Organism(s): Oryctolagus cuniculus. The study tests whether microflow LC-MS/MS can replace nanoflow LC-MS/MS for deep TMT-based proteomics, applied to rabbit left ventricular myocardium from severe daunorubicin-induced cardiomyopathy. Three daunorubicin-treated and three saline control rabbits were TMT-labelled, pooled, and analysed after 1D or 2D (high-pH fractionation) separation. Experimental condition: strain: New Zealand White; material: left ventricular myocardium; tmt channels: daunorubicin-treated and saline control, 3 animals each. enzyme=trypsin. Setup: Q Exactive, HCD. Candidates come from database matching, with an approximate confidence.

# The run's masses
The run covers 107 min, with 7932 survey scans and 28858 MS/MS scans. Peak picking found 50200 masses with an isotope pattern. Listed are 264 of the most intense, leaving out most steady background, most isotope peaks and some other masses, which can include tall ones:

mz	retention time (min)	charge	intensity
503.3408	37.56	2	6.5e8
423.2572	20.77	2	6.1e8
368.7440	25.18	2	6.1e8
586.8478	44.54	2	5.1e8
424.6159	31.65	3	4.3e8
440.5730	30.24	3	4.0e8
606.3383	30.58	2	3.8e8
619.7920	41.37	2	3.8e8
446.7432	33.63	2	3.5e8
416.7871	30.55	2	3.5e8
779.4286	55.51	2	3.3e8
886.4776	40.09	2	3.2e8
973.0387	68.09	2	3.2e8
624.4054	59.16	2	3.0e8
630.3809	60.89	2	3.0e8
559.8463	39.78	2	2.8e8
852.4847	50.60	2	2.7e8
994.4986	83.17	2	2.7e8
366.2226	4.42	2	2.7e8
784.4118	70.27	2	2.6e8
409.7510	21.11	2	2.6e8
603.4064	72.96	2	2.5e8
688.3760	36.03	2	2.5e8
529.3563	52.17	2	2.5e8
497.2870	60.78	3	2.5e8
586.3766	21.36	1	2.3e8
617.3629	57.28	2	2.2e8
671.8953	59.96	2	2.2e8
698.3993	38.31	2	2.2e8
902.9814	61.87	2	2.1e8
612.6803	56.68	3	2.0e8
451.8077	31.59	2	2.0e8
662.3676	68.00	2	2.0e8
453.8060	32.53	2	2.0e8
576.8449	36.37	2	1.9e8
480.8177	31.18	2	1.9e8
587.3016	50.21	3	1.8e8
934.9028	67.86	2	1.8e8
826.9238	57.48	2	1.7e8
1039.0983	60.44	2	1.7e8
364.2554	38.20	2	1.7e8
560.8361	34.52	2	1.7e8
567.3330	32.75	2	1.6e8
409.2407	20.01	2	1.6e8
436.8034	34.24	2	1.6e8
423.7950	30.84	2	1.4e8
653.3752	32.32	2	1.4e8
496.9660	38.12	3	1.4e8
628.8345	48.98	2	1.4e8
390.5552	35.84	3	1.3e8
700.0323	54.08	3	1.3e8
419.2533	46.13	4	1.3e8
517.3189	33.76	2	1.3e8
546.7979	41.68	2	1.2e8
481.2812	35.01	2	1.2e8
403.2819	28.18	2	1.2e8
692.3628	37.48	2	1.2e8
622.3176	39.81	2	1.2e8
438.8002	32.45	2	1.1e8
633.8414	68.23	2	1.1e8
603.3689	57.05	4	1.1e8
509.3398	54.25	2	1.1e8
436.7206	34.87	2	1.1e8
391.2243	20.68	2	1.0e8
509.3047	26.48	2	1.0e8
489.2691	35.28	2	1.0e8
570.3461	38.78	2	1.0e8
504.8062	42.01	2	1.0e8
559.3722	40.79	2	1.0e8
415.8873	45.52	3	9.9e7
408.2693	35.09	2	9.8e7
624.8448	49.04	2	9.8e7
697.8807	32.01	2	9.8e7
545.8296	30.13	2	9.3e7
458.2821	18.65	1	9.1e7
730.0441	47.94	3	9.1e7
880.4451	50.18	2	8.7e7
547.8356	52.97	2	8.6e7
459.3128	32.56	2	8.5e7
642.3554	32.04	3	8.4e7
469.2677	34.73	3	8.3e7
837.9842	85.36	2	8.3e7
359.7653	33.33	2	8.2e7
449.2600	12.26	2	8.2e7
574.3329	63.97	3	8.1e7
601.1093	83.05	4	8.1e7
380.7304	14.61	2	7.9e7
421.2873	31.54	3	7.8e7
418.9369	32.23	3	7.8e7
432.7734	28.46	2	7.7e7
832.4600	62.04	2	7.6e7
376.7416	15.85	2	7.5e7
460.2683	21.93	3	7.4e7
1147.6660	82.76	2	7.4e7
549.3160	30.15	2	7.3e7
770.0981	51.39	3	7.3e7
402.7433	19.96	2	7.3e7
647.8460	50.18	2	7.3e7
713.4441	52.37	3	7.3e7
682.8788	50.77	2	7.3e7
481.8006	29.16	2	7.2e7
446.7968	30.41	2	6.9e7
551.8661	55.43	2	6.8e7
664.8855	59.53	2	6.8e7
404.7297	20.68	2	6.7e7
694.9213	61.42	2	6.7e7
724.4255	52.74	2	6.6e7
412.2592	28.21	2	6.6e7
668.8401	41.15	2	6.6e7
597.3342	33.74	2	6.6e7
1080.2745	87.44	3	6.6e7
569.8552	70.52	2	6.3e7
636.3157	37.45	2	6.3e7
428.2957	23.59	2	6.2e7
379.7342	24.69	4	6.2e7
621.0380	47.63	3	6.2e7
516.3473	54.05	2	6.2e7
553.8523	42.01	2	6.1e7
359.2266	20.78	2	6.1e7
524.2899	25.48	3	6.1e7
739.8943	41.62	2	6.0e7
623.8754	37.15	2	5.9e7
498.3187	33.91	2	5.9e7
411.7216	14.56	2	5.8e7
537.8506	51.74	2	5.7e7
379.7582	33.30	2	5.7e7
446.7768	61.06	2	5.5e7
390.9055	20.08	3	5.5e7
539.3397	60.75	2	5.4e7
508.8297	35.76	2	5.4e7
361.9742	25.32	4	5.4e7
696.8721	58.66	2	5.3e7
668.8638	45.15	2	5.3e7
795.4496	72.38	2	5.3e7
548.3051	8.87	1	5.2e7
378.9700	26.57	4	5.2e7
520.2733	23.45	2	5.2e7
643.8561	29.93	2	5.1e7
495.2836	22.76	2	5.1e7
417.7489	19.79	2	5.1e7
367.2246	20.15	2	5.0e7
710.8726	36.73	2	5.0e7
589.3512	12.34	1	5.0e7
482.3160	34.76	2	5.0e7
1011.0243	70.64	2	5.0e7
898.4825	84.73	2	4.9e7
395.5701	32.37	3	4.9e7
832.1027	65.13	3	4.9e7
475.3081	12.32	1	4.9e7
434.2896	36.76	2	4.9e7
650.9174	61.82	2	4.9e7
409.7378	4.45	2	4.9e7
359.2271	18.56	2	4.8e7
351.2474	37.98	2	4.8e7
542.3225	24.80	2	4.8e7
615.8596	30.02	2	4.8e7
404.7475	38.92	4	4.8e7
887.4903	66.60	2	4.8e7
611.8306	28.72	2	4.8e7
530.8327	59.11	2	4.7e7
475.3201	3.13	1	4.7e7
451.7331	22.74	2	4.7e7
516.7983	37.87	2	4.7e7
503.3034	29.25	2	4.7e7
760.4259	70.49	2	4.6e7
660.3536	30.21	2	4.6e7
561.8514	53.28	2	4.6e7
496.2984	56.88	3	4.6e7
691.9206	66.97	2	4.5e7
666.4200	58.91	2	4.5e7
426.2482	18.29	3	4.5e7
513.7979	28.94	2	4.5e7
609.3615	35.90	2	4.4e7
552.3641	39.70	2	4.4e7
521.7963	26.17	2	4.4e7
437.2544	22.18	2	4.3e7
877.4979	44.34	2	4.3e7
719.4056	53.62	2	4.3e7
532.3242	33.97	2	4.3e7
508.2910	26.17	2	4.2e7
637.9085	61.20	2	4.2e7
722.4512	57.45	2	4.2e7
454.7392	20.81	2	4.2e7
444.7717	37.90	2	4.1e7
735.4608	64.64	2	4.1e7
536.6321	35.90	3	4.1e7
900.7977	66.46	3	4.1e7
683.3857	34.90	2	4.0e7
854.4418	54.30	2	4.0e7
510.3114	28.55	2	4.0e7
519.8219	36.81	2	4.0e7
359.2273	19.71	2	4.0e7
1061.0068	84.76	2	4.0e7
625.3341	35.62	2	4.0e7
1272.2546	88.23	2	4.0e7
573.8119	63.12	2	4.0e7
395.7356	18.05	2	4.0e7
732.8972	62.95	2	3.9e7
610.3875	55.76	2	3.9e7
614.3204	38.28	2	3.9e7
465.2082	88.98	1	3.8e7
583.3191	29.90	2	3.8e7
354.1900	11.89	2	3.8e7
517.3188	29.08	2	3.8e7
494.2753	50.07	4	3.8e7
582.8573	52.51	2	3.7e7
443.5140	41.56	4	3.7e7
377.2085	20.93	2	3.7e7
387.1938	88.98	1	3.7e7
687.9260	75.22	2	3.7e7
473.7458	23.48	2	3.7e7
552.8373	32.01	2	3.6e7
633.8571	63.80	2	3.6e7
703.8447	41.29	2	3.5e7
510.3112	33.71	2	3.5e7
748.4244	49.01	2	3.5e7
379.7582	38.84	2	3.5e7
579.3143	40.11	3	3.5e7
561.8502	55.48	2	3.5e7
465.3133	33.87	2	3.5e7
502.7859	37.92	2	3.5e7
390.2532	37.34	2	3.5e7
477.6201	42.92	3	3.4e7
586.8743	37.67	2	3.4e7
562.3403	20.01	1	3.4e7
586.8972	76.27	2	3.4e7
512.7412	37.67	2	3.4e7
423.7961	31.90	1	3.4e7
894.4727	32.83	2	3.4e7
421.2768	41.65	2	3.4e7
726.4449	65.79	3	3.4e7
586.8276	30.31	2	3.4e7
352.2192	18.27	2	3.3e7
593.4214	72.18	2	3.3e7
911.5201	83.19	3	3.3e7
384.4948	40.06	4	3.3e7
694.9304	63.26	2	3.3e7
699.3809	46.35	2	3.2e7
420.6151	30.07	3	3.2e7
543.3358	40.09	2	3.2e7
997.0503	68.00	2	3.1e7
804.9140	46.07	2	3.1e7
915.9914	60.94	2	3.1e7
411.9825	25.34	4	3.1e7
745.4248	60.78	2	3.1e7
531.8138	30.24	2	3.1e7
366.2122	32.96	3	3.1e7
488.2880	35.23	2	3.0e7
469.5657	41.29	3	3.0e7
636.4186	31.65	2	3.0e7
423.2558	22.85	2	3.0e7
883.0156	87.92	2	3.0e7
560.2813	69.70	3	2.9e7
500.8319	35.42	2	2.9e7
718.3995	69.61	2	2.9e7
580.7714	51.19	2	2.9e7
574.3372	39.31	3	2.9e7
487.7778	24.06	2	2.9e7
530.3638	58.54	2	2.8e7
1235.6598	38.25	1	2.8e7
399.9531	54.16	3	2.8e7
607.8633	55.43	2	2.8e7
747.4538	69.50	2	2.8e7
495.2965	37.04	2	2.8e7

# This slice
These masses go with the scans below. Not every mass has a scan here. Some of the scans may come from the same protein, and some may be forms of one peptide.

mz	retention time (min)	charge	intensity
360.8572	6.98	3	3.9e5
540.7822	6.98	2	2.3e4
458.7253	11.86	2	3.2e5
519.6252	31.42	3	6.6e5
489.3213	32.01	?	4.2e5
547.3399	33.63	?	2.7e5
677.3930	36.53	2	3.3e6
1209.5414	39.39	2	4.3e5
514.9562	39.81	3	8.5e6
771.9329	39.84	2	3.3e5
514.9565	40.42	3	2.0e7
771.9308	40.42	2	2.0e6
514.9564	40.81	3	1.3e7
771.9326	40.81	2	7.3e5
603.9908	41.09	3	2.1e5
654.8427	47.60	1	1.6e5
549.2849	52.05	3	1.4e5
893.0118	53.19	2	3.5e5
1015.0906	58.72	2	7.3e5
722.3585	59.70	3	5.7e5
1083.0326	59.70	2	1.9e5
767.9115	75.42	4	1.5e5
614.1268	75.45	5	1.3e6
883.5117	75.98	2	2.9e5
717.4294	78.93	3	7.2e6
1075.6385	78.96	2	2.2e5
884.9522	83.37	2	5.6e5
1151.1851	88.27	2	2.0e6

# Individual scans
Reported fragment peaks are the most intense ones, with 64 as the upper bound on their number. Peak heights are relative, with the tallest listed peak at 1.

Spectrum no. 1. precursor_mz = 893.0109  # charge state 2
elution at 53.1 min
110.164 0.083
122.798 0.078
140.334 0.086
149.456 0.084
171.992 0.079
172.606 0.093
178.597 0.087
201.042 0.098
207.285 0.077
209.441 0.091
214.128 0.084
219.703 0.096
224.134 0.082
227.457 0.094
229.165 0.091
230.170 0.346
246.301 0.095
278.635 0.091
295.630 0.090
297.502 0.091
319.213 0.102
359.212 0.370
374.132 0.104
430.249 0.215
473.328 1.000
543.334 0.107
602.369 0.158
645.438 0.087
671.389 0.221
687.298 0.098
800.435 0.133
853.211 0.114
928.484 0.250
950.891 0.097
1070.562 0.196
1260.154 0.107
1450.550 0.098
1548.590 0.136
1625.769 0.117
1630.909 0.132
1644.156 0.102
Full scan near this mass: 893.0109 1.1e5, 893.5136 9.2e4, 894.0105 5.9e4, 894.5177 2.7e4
Assigned peaks:
| m/z | ion |
|---|---|
| 473.328 | y2 |
| 602.369 | y3 |
| 359.212 | b1 |
| 430.249 | b2 |
| 543.334 | b3 |
| 671.389 | b4 |
| 800.435 | b5 |
| 928.484 | b6 |
| 1070.562 | b8 |
| 230.170 | cleaved tag |
First choice: [+229.1629]-EALQEQAALEPK[+229.1629]
Chance of being right: 99%

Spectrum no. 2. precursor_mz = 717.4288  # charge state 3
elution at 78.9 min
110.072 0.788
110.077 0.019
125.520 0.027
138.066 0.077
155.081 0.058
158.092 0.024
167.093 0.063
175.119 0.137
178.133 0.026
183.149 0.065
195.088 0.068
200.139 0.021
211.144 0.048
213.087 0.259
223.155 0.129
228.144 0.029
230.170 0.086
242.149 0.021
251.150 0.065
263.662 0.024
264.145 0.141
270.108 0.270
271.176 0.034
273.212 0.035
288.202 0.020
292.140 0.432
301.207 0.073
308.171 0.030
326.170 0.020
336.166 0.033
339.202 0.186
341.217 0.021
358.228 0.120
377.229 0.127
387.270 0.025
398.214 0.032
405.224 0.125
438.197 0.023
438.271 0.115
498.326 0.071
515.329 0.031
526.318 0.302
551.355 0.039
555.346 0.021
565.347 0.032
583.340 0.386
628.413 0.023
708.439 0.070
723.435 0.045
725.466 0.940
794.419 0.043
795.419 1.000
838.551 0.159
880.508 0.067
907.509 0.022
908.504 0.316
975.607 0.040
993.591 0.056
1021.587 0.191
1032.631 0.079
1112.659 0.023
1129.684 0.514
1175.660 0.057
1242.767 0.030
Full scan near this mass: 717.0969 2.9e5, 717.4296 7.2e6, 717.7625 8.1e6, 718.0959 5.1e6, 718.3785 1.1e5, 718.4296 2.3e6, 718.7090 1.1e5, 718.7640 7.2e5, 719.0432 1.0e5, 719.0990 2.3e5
Assigned peaks:
| m/z | ion |
|---|---|
| 175.119 | y1 |
| 288.202 | y2 |
| 387.270 | y3 |
| 515.329 | y4 |
| 628.413 | y5 |
| 725.466 | y6 |
| 838.551 | y7 |
| 975.607 | y8 |
| 1032.631 | y9 |
| 1129.684 | y10 |
| 565.347 | y10²⁺ |
| 1242.767 | y11 |
| 301.207 | b1 |
| 358.228 | b2 |
| 526.318 | b4 |
| 583.340 | b5 |
| 795.419 | b7 |
| 908.504 | b8 |
| 1021.587 | b9 |
| 1175.660 | b11 |
| 158.092 | y1-NH3 |
| 271.176 | y2-NH3 |
| 708.439 | y6-NH3 |
| 1112.659 | y10-NH3 |
| 273.212 | a1 |
| 498.326 | a4 |
| 555.346 | a5 |
| 880.508 | a8 |
| 993.591 | a9 |
| 155.081 | internal-GP |
| 167.093 | internal-GH-CO |
| 183.149 | internal-LP-CO |
| 195.088 | internal-GH |
| 211.144 | internal-LP |
| 213.087 | internal-PD |
| 223.155 | internal-HI-CO |
| 242.149 | internal-IQ |
| 251.150 | internal-HI |
| 270.108 | internal-GPD |
| 292.140 | internal-PGH |
| 308.171 | internal-GHI |
| 326.170 | internal-PDL |
| 339.202 | internal-PIQ |
| 341.217 | internal-IQV |
| 405.224 | internal-LPGH |
| 438.197 | internal-PAGPD |
| 438.271 | internal-PIQV |
| 551.355 | internal-PIQVI |
| 110.072 | Imm-H |
| 230.170 | cleaved tag |
First choice: [+229.1629]-AGPAGPDLLPGHIPIQVIR
Chance of being right: 99%

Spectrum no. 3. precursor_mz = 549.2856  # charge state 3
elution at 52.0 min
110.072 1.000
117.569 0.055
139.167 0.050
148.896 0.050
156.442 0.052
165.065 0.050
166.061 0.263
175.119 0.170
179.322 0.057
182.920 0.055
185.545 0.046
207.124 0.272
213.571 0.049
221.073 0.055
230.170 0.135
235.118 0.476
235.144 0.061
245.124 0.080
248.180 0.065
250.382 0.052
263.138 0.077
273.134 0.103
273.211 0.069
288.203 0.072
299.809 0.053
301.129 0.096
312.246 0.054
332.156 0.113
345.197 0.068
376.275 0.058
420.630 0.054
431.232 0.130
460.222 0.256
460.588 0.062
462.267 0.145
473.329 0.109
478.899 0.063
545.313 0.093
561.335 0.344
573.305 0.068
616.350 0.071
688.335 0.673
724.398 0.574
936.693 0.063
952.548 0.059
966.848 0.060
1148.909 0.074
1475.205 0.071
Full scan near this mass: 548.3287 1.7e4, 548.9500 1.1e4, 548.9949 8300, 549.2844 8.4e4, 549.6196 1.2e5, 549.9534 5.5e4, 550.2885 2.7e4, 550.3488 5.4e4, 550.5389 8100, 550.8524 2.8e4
Assigned peaks:
| m/z | ion |
|---|---|
| 175.119 | y1 |
| 462.267 | y4 |
| 561.335 | y5 |
| 724.398 | y6 |
| 431.232 | y7²⁺ |
| 345.197 | b1 |
| 460.222 | b2 |
| 573.305 | b3 |
| 688.335 | b4 |
| 245.124 | y2-NH3 |
| 332.156 | y3-NH3 |
| 545.313 | a3 |
| 207.124 | internal-PH-CO |
| 235.118 | internal-PH |
| 235.144 | internal-YV-CO |
| 263.138 | internal-YV |
| 273.134 | internal-HY-CO |
| 301.129 | internal-HY |
| 110.072 | Imm-H |
| 230.170 | cleaved tag |
First choice: [+229.1629]-DDLDPHYVLSSR
Chance of being right: 99%

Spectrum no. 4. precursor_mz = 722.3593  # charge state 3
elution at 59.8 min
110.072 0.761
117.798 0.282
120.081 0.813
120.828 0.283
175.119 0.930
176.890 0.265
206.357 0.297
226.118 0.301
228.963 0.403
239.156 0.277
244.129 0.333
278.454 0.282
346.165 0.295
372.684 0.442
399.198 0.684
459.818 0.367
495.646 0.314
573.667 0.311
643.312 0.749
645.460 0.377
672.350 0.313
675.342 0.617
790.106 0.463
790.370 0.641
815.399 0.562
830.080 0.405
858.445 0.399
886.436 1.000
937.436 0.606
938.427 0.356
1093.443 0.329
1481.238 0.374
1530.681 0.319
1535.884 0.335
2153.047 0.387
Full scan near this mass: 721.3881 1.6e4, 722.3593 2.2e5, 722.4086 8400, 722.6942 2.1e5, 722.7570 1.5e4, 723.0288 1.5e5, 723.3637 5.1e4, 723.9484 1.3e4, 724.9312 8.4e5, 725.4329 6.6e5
Assigned peaks:
| m/z | ion |
|---|---|
| 175.119 | y1 |
| 675.342 | y6 |
| 790.370 | y7 |
| 937.436 | y8 |
| 643.312 | b7 |
| 372.684 | b8²⁺ |
| 815.399 | b9 |
| 886.436 | b10 |
| 399.198 | b9-H2O²⁺ |
| 858.445 | a10 |
| 226.118 | internal-TAA-H2O |
| 244.129 | internal-TAA |
| 120.081 | Imm-F |
First choice: RGTGGVDTAAVGSVFDISNADR
Chance of being right: 90%

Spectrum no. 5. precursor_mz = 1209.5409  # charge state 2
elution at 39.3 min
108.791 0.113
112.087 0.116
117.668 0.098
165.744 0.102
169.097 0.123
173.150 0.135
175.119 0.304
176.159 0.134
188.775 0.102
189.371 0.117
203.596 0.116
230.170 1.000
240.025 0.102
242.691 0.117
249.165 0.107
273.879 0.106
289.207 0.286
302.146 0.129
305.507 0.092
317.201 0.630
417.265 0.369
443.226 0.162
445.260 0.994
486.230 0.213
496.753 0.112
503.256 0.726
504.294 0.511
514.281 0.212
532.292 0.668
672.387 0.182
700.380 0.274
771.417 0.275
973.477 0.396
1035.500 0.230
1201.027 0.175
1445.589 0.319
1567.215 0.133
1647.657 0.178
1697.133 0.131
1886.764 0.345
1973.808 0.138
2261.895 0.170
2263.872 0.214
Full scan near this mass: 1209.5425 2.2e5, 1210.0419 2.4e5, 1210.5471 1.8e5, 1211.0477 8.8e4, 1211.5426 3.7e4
Assigned peaks:
| m/z | ion |
|---|---|
| 175.119 | y1 |
| 503.256 | y5 |
| 1035.500 | y11 |
| 1445.589 | y15 |
| 1647.657 | y17 |
| 1886.764 | y20 |
| 1973.808 | y21 |
| 317.201 | b1 |
| 445.260 | b2 |
| 532.292 | b3 |
| 700.380 | b5 |
| 771.417 | b6 |
| 973.477 | b8 |
| 302.146 | y3-NH3 |
| 486.230 | y5-NH3 |
| 514.281 | b3-H2O |
| 289.207 | a1 |
| 417.265 | a2 |
| 504.294 | a3 |
| 672.387 | a5 |
| 1201.027 | precursor-NH3²⁺ |
| 169.097 | internal-PA |
| 112.087 | Imm-R-NH3 |
| 230.170 | cleaved tag |
First choice: [+229.1629]-SQSPAASDC[+45.9877]SSSSSSASLPSSGR
Chance of being right: 90%

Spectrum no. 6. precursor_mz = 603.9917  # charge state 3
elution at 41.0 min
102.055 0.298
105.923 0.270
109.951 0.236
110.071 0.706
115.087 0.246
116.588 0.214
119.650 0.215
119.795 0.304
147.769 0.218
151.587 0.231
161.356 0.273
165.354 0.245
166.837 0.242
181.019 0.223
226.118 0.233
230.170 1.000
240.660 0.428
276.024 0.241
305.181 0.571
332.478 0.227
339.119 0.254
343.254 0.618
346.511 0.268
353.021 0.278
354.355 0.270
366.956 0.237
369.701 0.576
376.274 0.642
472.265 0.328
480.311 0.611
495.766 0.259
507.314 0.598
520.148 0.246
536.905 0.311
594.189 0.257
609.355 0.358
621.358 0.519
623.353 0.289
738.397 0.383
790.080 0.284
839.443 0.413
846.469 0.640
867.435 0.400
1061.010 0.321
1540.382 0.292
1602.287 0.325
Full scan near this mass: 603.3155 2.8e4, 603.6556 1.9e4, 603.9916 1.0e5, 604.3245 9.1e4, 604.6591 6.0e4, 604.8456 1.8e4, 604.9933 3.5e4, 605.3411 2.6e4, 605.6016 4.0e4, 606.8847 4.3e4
Assigned peaks:
| m/z | ion |
|---|---|
| 376.274 | y1 |
| 507.314 | y2 |
| 621.358 | y3 |
| 846.469 | y5 |
| 472.265 | y6²⁺ |
| 343.254 | b1 |
| 480.311 | b2 |
| 240.660 | b2²⁺ |
| 609.355 | b3 |
| 305.181 | b3²⁺ |
| 738.397 | b4 |
| 369.701 | b4²⁺ |
| 867.435 | b5 |
| 839.443 | a5 |
| 226.118 | internal-PQ |
| 102.055 | Imm-E |
| 110.071 | Imm-H |
| 230.170 | cleaved tag |
First choice: [+229.1629]-LHEEEPPQNMK[+229.1629]
Chance of being right: 99%

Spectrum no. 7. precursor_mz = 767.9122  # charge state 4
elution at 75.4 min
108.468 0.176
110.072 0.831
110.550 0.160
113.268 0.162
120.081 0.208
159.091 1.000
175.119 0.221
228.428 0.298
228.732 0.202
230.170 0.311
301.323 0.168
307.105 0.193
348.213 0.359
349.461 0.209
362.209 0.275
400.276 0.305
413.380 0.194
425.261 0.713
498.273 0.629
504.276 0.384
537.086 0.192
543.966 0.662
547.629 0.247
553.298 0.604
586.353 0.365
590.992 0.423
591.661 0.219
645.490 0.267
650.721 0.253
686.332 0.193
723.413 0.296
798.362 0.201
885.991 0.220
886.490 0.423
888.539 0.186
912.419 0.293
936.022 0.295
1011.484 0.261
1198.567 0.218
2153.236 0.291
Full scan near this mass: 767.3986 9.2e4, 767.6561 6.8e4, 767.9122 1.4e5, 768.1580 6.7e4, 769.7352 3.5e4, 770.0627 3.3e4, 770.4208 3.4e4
Assigned peaks:
| m/z | ion |
|---|---|
| 175.119 | y1 |
| 425.261 | y3 |
| 912.419 | y7 |
| 1011.484 | y8 |
| 400.276 | b2 |
| 586.353 | b3 |
| 723.413 | b4 |
| 362.209 | b4²⁺ |
| 504.276 | b9³⁺ |
| 553.298 | b10³⁺ |
| 885.991 | b11²⁺ |
| 590.992 | b11³⁺ |
| 110.072 | Imm-H |
| 120.081 | Imm-F |
| 159.091 | Imm-W |
| 230.170 | cleaved tag |
| 886.490 | b11²⁺ M+1 |
First choice: [+229.1629]-GIWHNDNK[+229.1629]SFLVWVNEEDHLR isolated at M+2
Chance of being right: 75%
Not ruled out: [+229.1629]-GIWHNDN[+0.9840]K[+229.1629]SFLVWVNEEDHLR isolated at M+1 - 5%; [+229.1629]-GIWHN[+0.9840]DNK[+229.1629]SFLVWVNEEDHLR isolated at M+1 - 5%
The extra dalton could be deamidation or an isotope peak.

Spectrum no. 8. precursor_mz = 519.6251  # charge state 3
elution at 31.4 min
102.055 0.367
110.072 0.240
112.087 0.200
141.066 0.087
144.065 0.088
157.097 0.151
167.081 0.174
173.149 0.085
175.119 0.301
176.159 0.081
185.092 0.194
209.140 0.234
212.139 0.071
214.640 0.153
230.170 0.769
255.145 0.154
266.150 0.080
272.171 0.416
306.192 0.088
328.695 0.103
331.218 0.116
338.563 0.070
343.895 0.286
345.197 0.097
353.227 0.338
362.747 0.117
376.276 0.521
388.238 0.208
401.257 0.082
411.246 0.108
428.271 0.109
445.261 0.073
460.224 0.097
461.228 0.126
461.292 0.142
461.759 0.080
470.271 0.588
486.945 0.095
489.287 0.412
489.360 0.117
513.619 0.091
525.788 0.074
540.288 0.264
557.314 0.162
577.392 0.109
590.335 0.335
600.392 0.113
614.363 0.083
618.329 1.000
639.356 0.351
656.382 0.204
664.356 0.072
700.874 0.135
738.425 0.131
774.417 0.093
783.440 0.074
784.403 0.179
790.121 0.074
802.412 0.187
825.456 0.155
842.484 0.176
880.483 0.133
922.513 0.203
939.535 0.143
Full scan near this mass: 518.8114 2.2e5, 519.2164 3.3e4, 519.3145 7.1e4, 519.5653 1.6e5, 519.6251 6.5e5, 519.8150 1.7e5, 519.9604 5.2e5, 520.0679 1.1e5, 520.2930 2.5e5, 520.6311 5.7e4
Assigned peaks:
| m/z | ion |
|---|---|
| 175.119 | y1 |
| 272.171 | y2 |
| 428.271 | y3 |
| 214.640 | y3²⁺ |
| 557.314 | y4 |
| 656.382 | y5 |
| 328.695 | y5²⁺ |
| 842.484 | y7 |
| 939.535 | y8 |
| 470.271 | y8²⁺ |
| 331.218 | b1 |
| 388.238 | b2 |
| 489.287 | b3 |
| 618.329 | b4 |
| 802.412 | b6 |
| 255.145 | y2-NH3 |
| 411.246 | y3-NH3 |
| 540.288 | y4-NH3 |
| 639.356 | y5-NH3 |
| 738.425 | y6-NH3 |
| 825.456 | y7-NH3 |
| 922.513 | y8-NH3 |
| 461.759 | y8-NH3²⁺ |
| 525.788 | y9-H2O²⁺ |
| 784.403 | b6-H2O |
| 461.292 | a3 |
| 590.335 | a4 |
| 774.417 | a6 |
| 513.619 | precursor-H2O³⁺ |
| 157.097 | internal-PS-CO |
| 167.081 | internal-PS-H2O |
| 185.092 | internal-PS |
| 102.055 | Imm-E |
| 112.087 | Imm-R-NH3 |
| 230.170 | cleaved tag |
First choice: [+229.1629]-TGTEPSVVERPR
Chance of being right: 99%

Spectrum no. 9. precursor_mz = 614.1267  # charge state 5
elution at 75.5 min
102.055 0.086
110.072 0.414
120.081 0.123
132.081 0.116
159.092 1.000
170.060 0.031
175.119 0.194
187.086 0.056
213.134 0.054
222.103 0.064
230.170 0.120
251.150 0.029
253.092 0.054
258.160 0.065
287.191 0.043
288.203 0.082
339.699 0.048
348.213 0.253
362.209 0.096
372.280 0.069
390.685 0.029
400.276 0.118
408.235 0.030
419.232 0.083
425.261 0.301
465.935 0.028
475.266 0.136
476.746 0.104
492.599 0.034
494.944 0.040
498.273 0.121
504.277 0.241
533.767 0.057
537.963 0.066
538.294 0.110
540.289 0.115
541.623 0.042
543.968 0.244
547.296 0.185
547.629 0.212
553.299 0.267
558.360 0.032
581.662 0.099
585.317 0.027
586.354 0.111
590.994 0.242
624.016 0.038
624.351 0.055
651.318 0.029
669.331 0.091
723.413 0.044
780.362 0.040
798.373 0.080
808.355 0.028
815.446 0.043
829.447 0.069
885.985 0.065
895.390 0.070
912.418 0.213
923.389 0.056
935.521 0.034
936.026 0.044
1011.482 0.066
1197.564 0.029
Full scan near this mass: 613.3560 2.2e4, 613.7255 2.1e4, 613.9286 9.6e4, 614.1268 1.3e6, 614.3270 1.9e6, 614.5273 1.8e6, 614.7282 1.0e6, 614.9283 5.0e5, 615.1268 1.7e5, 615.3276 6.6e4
Assigned peaks:
| m/z | ion |
|---|---|
| 175.119 | y1 |
| 288.203 | y2 |
| 425.261 | y3 |
| 213.134 | y3²⁺ |
| 540.289 | y4 |
| 669.331 | y5 |
| 798.373 | y6 |
| 912.418 | y7 |
| 1011.482 | y8 |
| 1197.564 | y9 |
| 287.191 | b1 |
| 400.276 | b2 |
| 586.354 | b3 |
| 723.413 | b4 |
| 362.209 | b4²⁺ |
| 419.232 | b5²⁺ |
| 476.746 | b6²⁺ |
| 533.767 | b7²⁺ |
| 475.266 | b8³⁺ |
| 504.277 | b9³⁺ |
| 829.447 | b10²⁺ |
| 553.299 | b10³⁺ |
| 885.985 | b11²⁺ |
| 590.994 | b11³⁺ |
| 935.521 | b12²⁺ |
| 624.016 | b12³⁺ |
| 408.235 | y3-NH3 |
| 651.318 | y5-H2O |
| 780.362 | y6-H2O |
| 390.685 | y6-H2O²⁺ |
| 895.390 | y7-NH3 |
| 372.280 | a2 |
| 558.360 | a3 |
| 251.150 | internal-HL |
| 253.092 | internal-DH |
| 102.055 | Imm-E |
| 110.072 | Imm-H |
| 120.081 | Imm-F |
| 159.092 | Imm-W |
| 230.170 | cleaved tag |
| 624.351 | b12³⁺ M+1 |
| 936.026 | b12²⁺ M+1 |
First choice: [+229.1629]-GIWHNDNK[+229.1629]SFLVWVNEEDHLR
Chance of being right: 99%

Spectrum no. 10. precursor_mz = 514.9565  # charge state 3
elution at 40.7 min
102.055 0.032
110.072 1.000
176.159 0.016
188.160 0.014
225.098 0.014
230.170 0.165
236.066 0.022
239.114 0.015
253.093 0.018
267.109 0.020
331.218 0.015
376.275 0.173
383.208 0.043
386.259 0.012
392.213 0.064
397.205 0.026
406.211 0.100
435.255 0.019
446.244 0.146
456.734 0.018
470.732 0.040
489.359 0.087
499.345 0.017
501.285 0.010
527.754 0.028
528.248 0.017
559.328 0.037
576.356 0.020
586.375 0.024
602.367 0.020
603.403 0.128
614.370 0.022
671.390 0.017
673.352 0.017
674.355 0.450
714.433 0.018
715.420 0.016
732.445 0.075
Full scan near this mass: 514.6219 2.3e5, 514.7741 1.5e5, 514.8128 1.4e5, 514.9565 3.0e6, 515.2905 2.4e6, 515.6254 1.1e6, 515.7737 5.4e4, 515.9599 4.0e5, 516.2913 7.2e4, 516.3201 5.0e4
Assigned peaks:
| m/z | ion |
|---|---|
| 376.275 | y1 |
| 489.359 | y2 |
| 603.403 | y3 |
| 732.445 | y4 |
| 435.255 | y5²⁺ |
| 331.218 | b1 |
| 446.244 | b2 |
| 559.328 | b3 |
| 674.355 | b4 |
| 406.211 | b5²⁺ |
| 470.732 | b6²⁺ |
| 527.754 | b7²⁺ |
| 586.375 | y3-NH3 |
| 714.433 | y4-H2O |
| 715.420 | y4-NH3 |
| 397.205 | b5-H2O²⁺ |
| 225.098 | internal-N[+0.9840]H-CO |
| 239.114 | internal-HE-CO |
| 253.093 | internal-N[+0.9840]H |
| 267.109 | internal-HE |
| 102.055 | Imm-E |
| 110.072 | Imm-H |
| 230.170 | cleaved tag |
First choice: [+229.1629]-TDLN[+0.9840]HENLK[+229.1629]
Chance of being right: 99%

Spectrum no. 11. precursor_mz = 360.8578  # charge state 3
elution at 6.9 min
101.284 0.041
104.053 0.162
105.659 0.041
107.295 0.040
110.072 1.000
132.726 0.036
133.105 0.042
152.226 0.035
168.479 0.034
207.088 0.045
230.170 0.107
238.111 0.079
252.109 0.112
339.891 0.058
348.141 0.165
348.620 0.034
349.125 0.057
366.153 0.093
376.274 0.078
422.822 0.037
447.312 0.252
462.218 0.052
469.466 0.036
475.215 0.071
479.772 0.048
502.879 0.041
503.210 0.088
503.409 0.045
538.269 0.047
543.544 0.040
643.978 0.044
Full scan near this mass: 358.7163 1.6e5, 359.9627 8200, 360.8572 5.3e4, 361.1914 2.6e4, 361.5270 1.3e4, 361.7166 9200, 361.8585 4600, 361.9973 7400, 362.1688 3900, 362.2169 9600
Assigned peaks:
| m/z | ion |
|---|---|
| 376.274 | y1 |
| 447.312 | y2 |
| 252.109 | b2 |
| 366.153 | b3 |
| 503.210 | b4 |
| 348.141 | b3-H2O |
| 349.125 | b3-NH3 |
| 475.215 | a4 |
| 104.053 | Imm-M |
| 110.072 | Imm-H |
| 230.170 | cleaved tag |
First choice: HNNHMAK[+229.1629]
Chance of being right: 98%

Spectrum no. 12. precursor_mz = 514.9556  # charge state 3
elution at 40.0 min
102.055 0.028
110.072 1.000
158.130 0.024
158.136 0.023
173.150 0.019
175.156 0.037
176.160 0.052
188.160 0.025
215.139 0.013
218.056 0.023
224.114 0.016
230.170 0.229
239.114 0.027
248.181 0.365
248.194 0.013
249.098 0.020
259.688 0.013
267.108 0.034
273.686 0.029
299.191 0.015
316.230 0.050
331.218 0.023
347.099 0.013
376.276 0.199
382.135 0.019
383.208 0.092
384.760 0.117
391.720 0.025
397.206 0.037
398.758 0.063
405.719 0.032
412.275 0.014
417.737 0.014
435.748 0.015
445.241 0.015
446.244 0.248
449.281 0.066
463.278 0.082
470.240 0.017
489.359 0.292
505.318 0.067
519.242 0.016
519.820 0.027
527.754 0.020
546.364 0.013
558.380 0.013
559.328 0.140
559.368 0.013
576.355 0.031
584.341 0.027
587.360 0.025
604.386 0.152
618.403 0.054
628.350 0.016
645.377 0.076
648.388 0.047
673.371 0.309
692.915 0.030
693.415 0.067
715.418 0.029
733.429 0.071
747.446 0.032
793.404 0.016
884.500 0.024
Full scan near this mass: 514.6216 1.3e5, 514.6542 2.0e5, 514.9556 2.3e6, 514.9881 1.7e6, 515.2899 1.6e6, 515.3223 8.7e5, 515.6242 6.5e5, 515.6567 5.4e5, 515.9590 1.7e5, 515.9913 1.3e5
The same precursor as scan 10. A modification may sit on another residue here, which would move the fragments between the two sites. The peaks in common include scan 10's b1, b2, b3, b7²⁺, y1 and y2.
Assigned peaks:
| m/z | ion |
|---|---|
| 376.276 | y1 |
| 489.359 | y2 |
| 604.386 | y3 |
| 733.429 | y4 |
| 435.748 | y5²⁺ |
| 331.218 | b1 |
| 446.244 | b2 |
| 559.328 | b3 |
| 673.371 | b4 |
| 405.719 | b5²⁺ |
| 470.240 | b6²⁺ |
| 527.754 | b7²⁺ |
| 587.360 | y3-NH3 |
| 715.418 | y4-H2O |
| 793.404 | b5-NH3 |
| 397.206 | b5-NH3²⁺ |
| 519.242 | b7-NH3²⁺ |
| 645.377 | a4 |
| 239.114 | internal-HE-CO |
| 249.098 | internal-HE-H2O |
| 267.108 | internal-HE |
| 382.135 | internal-HEN[+0.9840] |
| 102.055 | Imm-E |
| 110.072 | Imm-H |
| 230.170 | cleaved tag |
First choice: [+229.1629]-TDLNHEN[+0.9840]LK[+229.1629]
Chance of being right: 99%

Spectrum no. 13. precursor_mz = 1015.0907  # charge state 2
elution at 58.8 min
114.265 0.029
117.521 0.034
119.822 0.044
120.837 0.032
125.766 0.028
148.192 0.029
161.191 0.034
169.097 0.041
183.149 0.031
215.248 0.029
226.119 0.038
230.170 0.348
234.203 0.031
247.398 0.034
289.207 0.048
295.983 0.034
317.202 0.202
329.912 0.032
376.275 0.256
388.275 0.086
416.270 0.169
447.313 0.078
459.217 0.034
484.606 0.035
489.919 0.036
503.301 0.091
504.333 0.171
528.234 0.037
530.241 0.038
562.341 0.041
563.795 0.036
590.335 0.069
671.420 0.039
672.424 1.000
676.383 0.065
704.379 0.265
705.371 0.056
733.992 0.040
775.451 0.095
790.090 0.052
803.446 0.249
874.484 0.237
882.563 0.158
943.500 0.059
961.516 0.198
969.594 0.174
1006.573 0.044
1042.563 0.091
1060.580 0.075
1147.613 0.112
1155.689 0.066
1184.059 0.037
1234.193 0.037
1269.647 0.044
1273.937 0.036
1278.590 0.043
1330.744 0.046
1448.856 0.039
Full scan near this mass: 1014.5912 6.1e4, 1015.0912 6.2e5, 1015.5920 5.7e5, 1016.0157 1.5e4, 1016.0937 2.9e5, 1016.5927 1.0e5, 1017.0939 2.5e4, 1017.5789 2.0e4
Assigned peaks:
| m/z | ion |
|---|---|
| 376.275 | y1 |
| 447.313 | y2 |
| 504.333 | y3 |
| 672.424 | y5 |
| 882.563 | y7 |
| 969.594 | y8 |
| 1155.689 | y10 |
| 317.202 | b1 |
| 416.270 | b2 |
| 503.301 | b3 |
| 590.335 | b4 |
| 704.379 | b5 |
| 803.446 | b6 |
| 874.484 | b7 |
| 961.516 | b8 |
| 1060.580 | b9 |
| 1147.613 | b10 |
| 943.500 | b8-H2O |
| 1042.563 | b9-H2O |
| 289.207 | a1 |
| 388.275 | a2 |
| 562.341 | a4 |
| 676.383 | a5 |
| 775.451 | a6 |
| 1006.573 | precursor-NH3²⁺ |
| 169.097 | internal-PA |
| 226.119 | internal-PAG |
| 230.170 | cleaved tag |
First choice: [+229.1629]-SVSSNVASVSPIPAGAK[+229.1629]
Chance of being right: 99%

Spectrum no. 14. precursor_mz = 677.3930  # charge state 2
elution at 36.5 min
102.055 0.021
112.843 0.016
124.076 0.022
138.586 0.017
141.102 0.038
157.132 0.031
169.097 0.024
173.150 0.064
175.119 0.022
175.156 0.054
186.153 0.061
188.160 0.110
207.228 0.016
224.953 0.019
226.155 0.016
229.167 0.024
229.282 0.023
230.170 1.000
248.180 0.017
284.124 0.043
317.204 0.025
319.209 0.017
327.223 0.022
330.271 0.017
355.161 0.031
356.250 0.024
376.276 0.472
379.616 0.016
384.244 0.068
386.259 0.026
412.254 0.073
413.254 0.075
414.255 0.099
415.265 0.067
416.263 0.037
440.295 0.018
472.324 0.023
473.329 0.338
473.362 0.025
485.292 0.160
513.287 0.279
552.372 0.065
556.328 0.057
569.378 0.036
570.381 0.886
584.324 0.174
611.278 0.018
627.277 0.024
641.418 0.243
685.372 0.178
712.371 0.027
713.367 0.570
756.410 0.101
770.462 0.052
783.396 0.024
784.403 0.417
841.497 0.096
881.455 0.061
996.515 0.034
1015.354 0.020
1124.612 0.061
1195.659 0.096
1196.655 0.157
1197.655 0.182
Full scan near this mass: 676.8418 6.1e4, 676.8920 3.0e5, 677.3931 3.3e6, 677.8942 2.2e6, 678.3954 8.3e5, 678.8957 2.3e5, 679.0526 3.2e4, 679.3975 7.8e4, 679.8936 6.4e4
Assigned peaks:
| m/z | ion |
|---|---|
| 376.276 | y1 |
| 473.329 | y2 |
| 570.381 | y3 |
| 641.418 | y4 |
| 770.462 | y5 |
| 841.497 | y6 |
| 327.223 | b1 |
| 384.244 | b2 |
| 513.287 | b3 |
| 584.324 | b4 |
| 713.367 | b5 |
| 784.403 | b6 |
| 881.455 | b7 |
| 552.372 | y3-H2O |
| 356.250 | a2 |
| 485.292 | a3 |
| 556.328 | a4 |
| 685.372 | a5 |
| 756.410 | a6 |
| 141.102 | internal-AP-CO |
| 169.097 | internal-AP |
| 102.055 | Imm-E |
| 230.170 | cleaved tag |
First choice: [+229.1629]-PGEAEAPPK[+229.1629]
Chance of being right: 99%

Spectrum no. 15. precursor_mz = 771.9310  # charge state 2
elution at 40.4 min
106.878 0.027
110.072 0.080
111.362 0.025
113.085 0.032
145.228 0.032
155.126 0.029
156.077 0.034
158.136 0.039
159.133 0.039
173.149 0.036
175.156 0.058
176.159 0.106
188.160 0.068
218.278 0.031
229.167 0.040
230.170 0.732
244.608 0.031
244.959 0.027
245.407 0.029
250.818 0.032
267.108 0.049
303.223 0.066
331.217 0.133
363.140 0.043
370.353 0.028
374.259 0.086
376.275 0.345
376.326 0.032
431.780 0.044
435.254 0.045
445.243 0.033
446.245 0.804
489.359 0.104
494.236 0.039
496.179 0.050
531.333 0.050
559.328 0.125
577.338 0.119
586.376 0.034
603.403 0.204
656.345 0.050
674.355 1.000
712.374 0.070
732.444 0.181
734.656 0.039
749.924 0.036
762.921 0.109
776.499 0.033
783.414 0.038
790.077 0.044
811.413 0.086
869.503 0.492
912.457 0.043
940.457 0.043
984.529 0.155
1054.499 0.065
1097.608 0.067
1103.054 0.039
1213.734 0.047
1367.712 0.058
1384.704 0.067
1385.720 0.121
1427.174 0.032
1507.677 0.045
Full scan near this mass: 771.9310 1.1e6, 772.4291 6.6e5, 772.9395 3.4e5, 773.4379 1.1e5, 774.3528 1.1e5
The same neutral mass as scan 10, in a different charge state and at about the same time. Recurring here: that scan's b2, b3, b4, y1, y2, y3, y4 and y5²⁺.
Assigned peaks:
| m/z | ion |
|---|---|
| 376.275 | y1 |
| 489.359 | y2 |
| 603.403 | y3 |
| 732.444 | y4 |
| 869.503 | y5 |
| 435.254 | y5²⁺ |
| 984.529 | y6 |
| 1097.608 | y7 |
| 331.217 | b1 |
| 446.245 | b2 |
| 559.328 | b3 |
| 674.355 | b4 |
| 811.413 | b5 |
| 940.457 | b6 |
| 1054.499 | b7 |
| 586.376 | y3-NH3 |
| 656.345 | b4-H2O |
| 303.223 | a1 |
| 531.333 | a3 |
| 783.414 | a5 |
| 912.457 | a6 |
| 762.921 | precursor-H2O²⁺ |
| 267.108 | internal-HE |
| 494.236 | internal-HENL |
| 496.179 | internal-N[+0.9840]HEN |
| 110.072 | Imm-H |
| 230.170 | cleaved tag |
First choice: [+229.1629]-TDLN[+0.9840]HENLK[+229.1629]
Chance of being right: 99%

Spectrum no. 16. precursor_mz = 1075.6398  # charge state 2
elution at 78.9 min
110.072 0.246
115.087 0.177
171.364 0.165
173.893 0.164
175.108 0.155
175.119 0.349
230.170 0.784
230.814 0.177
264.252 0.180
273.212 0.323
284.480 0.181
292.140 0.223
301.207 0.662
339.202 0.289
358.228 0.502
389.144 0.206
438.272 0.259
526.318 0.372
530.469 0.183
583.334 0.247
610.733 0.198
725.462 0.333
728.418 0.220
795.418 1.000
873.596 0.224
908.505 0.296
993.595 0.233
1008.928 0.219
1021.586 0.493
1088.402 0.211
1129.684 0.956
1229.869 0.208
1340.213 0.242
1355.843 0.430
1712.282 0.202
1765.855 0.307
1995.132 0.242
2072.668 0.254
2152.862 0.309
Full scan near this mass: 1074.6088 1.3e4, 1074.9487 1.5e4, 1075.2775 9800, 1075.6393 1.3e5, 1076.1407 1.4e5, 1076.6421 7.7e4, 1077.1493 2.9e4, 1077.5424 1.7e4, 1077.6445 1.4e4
Same neutral mass as scan 2, at another charge and at about the same time. Shared peaks include scan 2's b4, b5, b7, b8, b9, y1, y6 and y10.
Assigned peaks:
| m/z | ion |
|---|---|
| 175.119 | y1 |
| 725.462 | y6 |
| 1129.684 | y10 |
| 1355.843 | y12 |
| 301.207 | b1 |
| 358.228 | b2 |
| 526.318 | b4 |
| 583.334 | b5 |
| 795.418 | b7 |
| 908.505 | b8 |
| 1021.586 | b9 |
| 273.212 | a1 |
| 993.595 | a9 |
| 292.140 | internal-PGH |
| 339.202 | internal-PIQ |
| 438.272 | internal-PIQV |
| 110.072 | Imm-H |
| 230.170 | cleaved tag |
First choice: [+229.1629]-AGPAGPDLLPGHIPIQVIR
Chance of being right: 99%

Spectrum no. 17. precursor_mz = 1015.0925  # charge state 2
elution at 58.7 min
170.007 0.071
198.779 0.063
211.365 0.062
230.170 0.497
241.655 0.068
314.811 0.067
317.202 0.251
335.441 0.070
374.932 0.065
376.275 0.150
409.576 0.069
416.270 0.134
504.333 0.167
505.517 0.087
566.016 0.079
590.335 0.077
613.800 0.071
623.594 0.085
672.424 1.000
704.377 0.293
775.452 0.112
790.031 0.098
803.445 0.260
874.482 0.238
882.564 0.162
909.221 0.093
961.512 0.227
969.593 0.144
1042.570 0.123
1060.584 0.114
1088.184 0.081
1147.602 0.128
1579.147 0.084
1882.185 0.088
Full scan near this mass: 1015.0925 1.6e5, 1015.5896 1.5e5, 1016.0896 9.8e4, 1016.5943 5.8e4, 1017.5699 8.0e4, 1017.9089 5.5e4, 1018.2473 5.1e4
Same precursor as scan 13 and at about the same time. Recurring here: that scan's b7, b8, b9, y1, y3, y5, y7 and y8.
Assigned peaks:
| m/z | ion |
|---|---|
| 376.275 | y1 |
| 504.333 | y3 |
| 672.424 | y5 |
| 882.564 | y7 |
| 969.593 | y8 |
| 317.202 | b1 |
| 416.270 | b2 |
| 590.335 | b4 |
| 704.377 | b5 |
| 803.445 | b6 |
| 874.482 | b7 |
| 961.512 | b8 |
| 1060.584 | b9 |
| 1042.570 | b9-H2O |
| 775.452 | a6 |
| 230.170 | cleaved tag |
First choice: [+229.1629]-SVSSNVASVSPIPAGAK[+229.1629]
Chance of being right: 99%

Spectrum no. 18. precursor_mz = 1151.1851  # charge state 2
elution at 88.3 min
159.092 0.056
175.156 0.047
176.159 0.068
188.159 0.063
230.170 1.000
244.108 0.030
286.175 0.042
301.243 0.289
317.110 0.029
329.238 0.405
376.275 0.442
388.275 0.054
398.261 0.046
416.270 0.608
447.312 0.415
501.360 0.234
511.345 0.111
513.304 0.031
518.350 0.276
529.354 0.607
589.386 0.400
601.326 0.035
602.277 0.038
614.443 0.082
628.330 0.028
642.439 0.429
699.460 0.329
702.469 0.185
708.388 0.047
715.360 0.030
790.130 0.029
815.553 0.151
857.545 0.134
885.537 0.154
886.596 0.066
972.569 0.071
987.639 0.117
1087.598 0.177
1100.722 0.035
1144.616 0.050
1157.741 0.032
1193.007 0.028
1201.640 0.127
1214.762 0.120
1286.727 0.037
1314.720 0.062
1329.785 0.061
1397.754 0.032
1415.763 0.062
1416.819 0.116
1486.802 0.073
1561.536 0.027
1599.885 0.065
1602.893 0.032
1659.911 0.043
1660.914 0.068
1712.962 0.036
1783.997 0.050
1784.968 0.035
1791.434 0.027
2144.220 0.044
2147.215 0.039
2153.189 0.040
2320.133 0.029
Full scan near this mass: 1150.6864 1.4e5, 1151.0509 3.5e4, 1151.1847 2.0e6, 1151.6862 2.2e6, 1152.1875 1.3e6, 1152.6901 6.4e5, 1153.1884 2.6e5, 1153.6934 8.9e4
Assigned peaks:
| m/z | ion |
|---|---|
| 376.275 | y1 |
| 447.312 | y2 |
| 518.350 | y3 |
| 589.386 | y4 |
| 702.469 | y5 |
| 815.553 | y6 |
| 886.596 | y7 |
| 987.639 | y8 |
| 1100.722 | y9 |
| 1157.741 | y10 |
| 1214.762 | y11 |
| 1329.785 | y12 |
| 1416.819 | y13 |
| 1602.893 | y14 |
| 1659.911 | y15 |
| 329.238 | b1 |
| 416.270 | b2 |
| 529.354 | b3 |
| 642.439 | b4 |
| 699.460 | b5 |
| 885.537 | b6 |
| 972.569 | b7 |
| 1087.598 | b8 |
| 1144.616 | b9 |
| 1201.640 | b10 |
| 1314.720 | b11 |
| 1415.763 | b12 |
| 1486.802 | b13 |
| 1599.885 | b14 |
| 1712.962 | b15 |
| 1783.997 | b16 |
| 398.261 | b2-H2O |
| 511.345 | b3-H2O |
| 1397.754 | b12-H2O |
| 301.243 | a1 |
| 388.275 | a2 |
| 501.360 | a3 |
| 614.443 | a4 |
| 857.545 | a6 |
| 1286.727 | a11 |
| 244.108 | internal-GW |
| 286.175 | internal-ITA |
| 317.110 | internal-SDGG |
| 159.092 | Imm-W |
| 230.170 | cleaved tag |
| 1660.914 | y15 M+1 |
First choice: [+229.1629]-VSLLGWSDGGITALIAAAK[+229.1629]
Chance of being right: 99%

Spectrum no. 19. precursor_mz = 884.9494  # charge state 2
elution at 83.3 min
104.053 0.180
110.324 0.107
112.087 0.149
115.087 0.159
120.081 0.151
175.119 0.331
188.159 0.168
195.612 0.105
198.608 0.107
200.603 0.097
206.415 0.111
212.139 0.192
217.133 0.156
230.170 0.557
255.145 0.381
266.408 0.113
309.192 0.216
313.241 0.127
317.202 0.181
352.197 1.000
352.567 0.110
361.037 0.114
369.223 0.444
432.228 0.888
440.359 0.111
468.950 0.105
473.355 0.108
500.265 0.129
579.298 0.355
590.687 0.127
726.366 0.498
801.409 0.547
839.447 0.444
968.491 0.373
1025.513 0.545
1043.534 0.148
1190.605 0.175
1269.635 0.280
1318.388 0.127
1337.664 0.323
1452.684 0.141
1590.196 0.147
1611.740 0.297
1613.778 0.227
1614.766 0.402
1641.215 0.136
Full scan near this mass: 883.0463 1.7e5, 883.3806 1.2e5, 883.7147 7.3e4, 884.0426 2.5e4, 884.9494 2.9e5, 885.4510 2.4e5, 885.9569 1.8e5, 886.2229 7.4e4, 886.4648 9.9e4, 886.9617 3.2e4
Assigned peaks:
| m/z | ion |
|---|---|
| 175.119 | y1 |
| 369.223 | y3 |
| 500.265 | y4 |
| 801.409 | y7 |
| 1043.534 | y9 |
| 1190.605 | y10 |
| 1337.664 | y11 |
| 1452.684 | y12 |
| 317.202 | b1 |
| 432.228 | b2 |
| 579.298 | b3 |
| 726.366 | b4 |
| 839.447 | b5 |
| 968.491 | b6 |
| 1025.513 | b7 |
| 1269.635 | b9 |
| 255.145 | y2-NH3 |
| 352.197 | y3-NH3 |
| 104.053 | Imm-M |
| 112.087 | Imm-R-NH3 |
| 120.081 | Imm-F |
| 230.170 | cleaved tag |
First choice: [+229.1629]-SDFFLEGPFMPPR
Chance of being right: 99%

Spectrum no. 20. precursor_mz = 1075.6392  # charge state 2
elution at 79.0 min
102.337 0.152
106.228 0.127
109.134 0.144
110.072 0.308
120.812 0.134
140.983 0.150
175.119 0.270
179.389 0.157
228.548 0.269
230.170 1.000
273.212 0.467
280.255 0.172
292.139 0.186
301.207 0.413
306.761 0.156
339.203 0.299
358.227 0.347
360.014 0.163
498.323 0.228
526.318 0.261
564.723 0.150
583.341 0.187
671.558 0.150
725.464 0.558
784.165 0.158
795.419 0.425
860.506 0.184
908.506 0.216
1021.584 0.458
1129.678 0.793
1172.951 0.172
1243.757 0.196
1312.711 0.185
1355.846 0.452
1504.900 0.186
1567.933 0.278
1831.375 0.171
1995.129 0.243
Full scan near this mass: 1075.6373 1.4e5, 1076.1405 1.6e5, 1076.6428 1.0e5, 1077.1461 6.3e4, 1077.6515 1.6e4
Same neutral mass as scan 2, at another charge and at about the same time. Recurring here: scan 2's b4, b5, b7, b8, b9, y1, y6 and y10.
Assigned peaks:
| m/z | ion |
|---|---|
| 175.119 | y1 |
| 725.464 | y6 |
| 1129.678 | y10 |
| 1355.846 | y12 |
| 1567.933 | y14 |
| 301.207 | b1 |
| 358.227 | b2 |
| 526.318 | b4 |
| 583.341 | b5 |
| 795.419 | b7 |
| 908.506 | b8 |
| 1021.584 | b9 |
| 1312.711 | b12 |
| 273.212 | a1 |
| 498.323 | a4 |
| 292.139 | internal-PGH |
| 339.203 | internal-PIQ |
| 110.072 | Imm-H |
| 230.170 | cleaved tag |
First choice: [+229.1629]-AGPAGPDLLPGHIPIQVIR
Chance of being right: 99%

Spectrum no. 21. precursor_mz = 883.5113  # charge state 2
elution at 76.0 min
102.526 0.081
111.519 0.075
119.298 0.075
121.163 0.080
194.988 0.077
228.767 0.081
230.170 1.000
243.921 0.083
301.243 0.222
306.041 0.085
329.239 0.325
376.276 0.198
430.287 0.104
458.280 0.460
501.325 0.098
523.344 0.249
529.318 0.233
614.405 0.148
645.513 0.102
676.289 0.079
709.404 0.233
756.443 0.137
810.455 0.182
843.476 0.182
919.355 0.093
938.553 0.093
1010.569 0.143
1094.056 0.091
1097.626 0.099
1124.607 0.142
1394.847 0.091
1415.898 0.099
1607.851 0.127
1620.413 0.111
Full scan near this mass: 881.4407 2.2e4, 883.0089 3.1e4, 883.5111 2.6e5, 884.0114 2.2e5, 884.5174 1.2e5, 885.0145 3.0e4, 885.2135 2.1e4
Assigned peaks:
| m/z | ion |
|---|---|
| 376.276 | y1 |
| 523.344 | y2 |
| 709.404 | y4 |
| 810.455 | y5 |
| 1010.569 | y7 |
| 1124.607 | y8 |
| 329.239 | b1 |
| 458.280 | b2 |
| 529.318 | b3 |
| 756.443 | b5 |
| 843.476 | b6 |
| 938.553 | b7-H2O |
| 301.243 | a1 |
| 430.287 | a2 |
| 501.325 | a3 |
| 230.170 | cleaved tag |
First choice: [+229.1629]-VEALNSLTGEFK[+229.1629]
Chance of being right: 99%

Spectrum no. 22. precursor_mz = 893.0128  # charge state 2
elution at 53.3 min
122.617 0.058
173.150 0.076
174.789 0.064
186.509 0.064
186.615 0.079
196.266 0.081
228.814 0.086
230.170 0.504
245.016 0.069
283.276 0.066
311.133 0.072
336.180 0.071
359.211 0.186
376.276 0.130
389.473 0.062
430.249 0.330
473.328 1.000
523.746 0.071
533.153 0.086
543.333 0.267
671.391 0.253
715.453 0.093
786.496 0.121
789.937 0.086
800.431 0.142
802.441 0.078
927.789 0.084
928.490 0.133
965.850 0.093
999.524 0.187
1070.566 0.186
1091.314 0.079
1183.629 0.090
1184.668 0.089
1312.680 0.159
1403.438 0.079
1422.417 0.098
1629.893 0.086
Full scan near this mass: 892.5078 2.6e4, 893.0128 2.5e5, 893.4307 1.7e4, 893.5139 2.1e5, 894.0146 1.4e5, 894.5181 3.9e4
The same precursor as scan 1 and at about the same time. Recurring here: scan 1's b1, b2, b3, b4, b5, b6, b8 and y2.
Assigned peaks:
| m/z | ion |
|---|---|
| 376.276 | y1 |
| 473.328 | y2 |
| 715.453 | y4 |
| 786.496 | y5 |
| 359.211 | b1 |
| 430.249 | b2 |
| 543.333 | b3 |
| 671.391 | b4 |
| 800.431 | b5 |
| 928.490 | b6 |
| 999.524 | b7 |
| 1070.566 | b8 |
| 1312.680 | b10 |
| 230.170 | cleaved tag |
First choice: [+229.1629]-EALQEQAALEPK[+229.1629]
Chance of being right: 99%

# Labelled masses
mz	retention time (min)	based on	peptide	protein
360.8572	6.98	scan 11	HNNHMAK[+229.1629]	CKM (or a close relative)
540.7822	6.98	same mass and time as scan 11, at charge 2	HNNHMAK[+229.1629]	CKM (or a close relative)
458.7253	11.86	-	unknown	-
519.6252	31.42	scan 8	[+229.1629]-TGTEPSVVERPR	CDK5RAP3
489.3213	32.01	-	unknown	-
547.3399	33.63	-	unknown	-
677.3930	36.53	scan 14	[+229.1629]-PGEAEAPPK[+229.1629]	BAG3
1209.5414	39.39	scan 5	[+229.1629]-SQSPAASDC[+45.9877]SSSSSSASLPSSGR	BAG3
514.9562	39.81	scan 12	[+229.1629]-TDLNHEN[+0.9840]LK[+229.1629]	CKM
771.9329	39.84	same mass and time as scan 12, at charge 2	[+229.1629]-TDLNHEN[+0.9840]LK[+229.1629]	CKM
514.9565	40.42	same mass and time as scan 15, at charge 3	[+229.1629]-TDLN[+0.9840]HENLK[+229.1629]	CKM
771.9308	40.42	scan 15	[+229.1629]-TDLN[+0.9840]HENLK[+229.1629]	CKM
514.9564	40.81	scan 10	[+229.1629]-TDLN[+0.9840]HENLK[+229.1629]	CKM
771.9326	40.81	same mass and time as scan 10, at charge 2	[+229.1629]-TDLN[+0.9840]HENLK[+229.1629]	CKM
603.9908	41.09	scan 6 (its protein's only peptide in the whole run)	[+229.1629]-LHEEEPPQNMK[+229.1629]	EIF2A (rests on one peptide)
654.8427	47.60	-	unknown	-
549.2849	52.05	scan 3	[+229.1629]-DDLDPHYVLSSR	CKM
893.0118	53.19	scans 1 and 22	[+229.1629]-EALQEQAALEPK[+229.1629]	CDK5RAP3
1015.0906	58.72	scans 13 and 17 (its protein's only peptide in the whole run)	[+229.1629]-SVSSNVASVSPIPAGAK[+229.1629]	DYNC1LI1 (rests on one peptide)
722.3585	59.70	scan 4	RGTGGVDTAAVGSVFDISNADR	CKM
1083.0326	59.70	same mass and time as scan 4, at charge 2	RGTGGVDTAAVGSVFDISNADR	CKM
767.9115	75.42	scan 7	[+229.1629]-GIWHNDNK[+229.1629]SFLVWVNEEDHLR isolated at M+2 (uncertain)	CKM
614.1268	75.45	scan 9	[+229.1629]-GIWHNDNK[+229.1629]SFLVWVNEEDHLR	CKM
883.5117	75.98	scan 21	[+229.1629]-VEALNSLTGEFK[+229.1629]	CKM
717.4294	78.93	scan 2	[+229.1629]-AGPAGPDLLPGHIPIQVIR	BAG3
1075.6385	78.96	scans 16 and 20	[+229.1629]-AGPAGPDLLPGHIPIQVIR	BAG3
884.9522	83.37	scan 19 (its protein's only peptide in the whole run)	[+229.1629]-SDFFLEGPFMPPR	EIF4G2 (rests on one peptide)
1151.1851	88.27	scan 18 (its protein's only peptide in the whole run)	[+229.1629]-VSLLGWSDGGITALIAAAK[+229.1629]	BPHL (rests on one peptide)

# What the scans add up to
- Scans 1, 8 and 22: 2 peptides of CDK5 regulatory subunit associated protein 3 (CDK5RAP3, A0A5F9CRJ0). These scans cover residues 242-253 and 459-470 of its 536 residues.
- Scans 2, 5, 14, 16 and 20: 3 peptides of BAG cochaperone 3 (BAG3, G1T1S7). These scans cover residues 402-424, 556-574 and 641-649 of its 805 residues.
- Scans 3, 4, 7, 9, 10, 11, 12, 15 and 21: 6 peptides of Creatine kinase M-type (CKM, P00563). These scans cover residues 26-32, 108-116, 119-130, 159-170, 216-236 and 320-341 of its 381 residues. 1 of the peptides could also come from a close relative.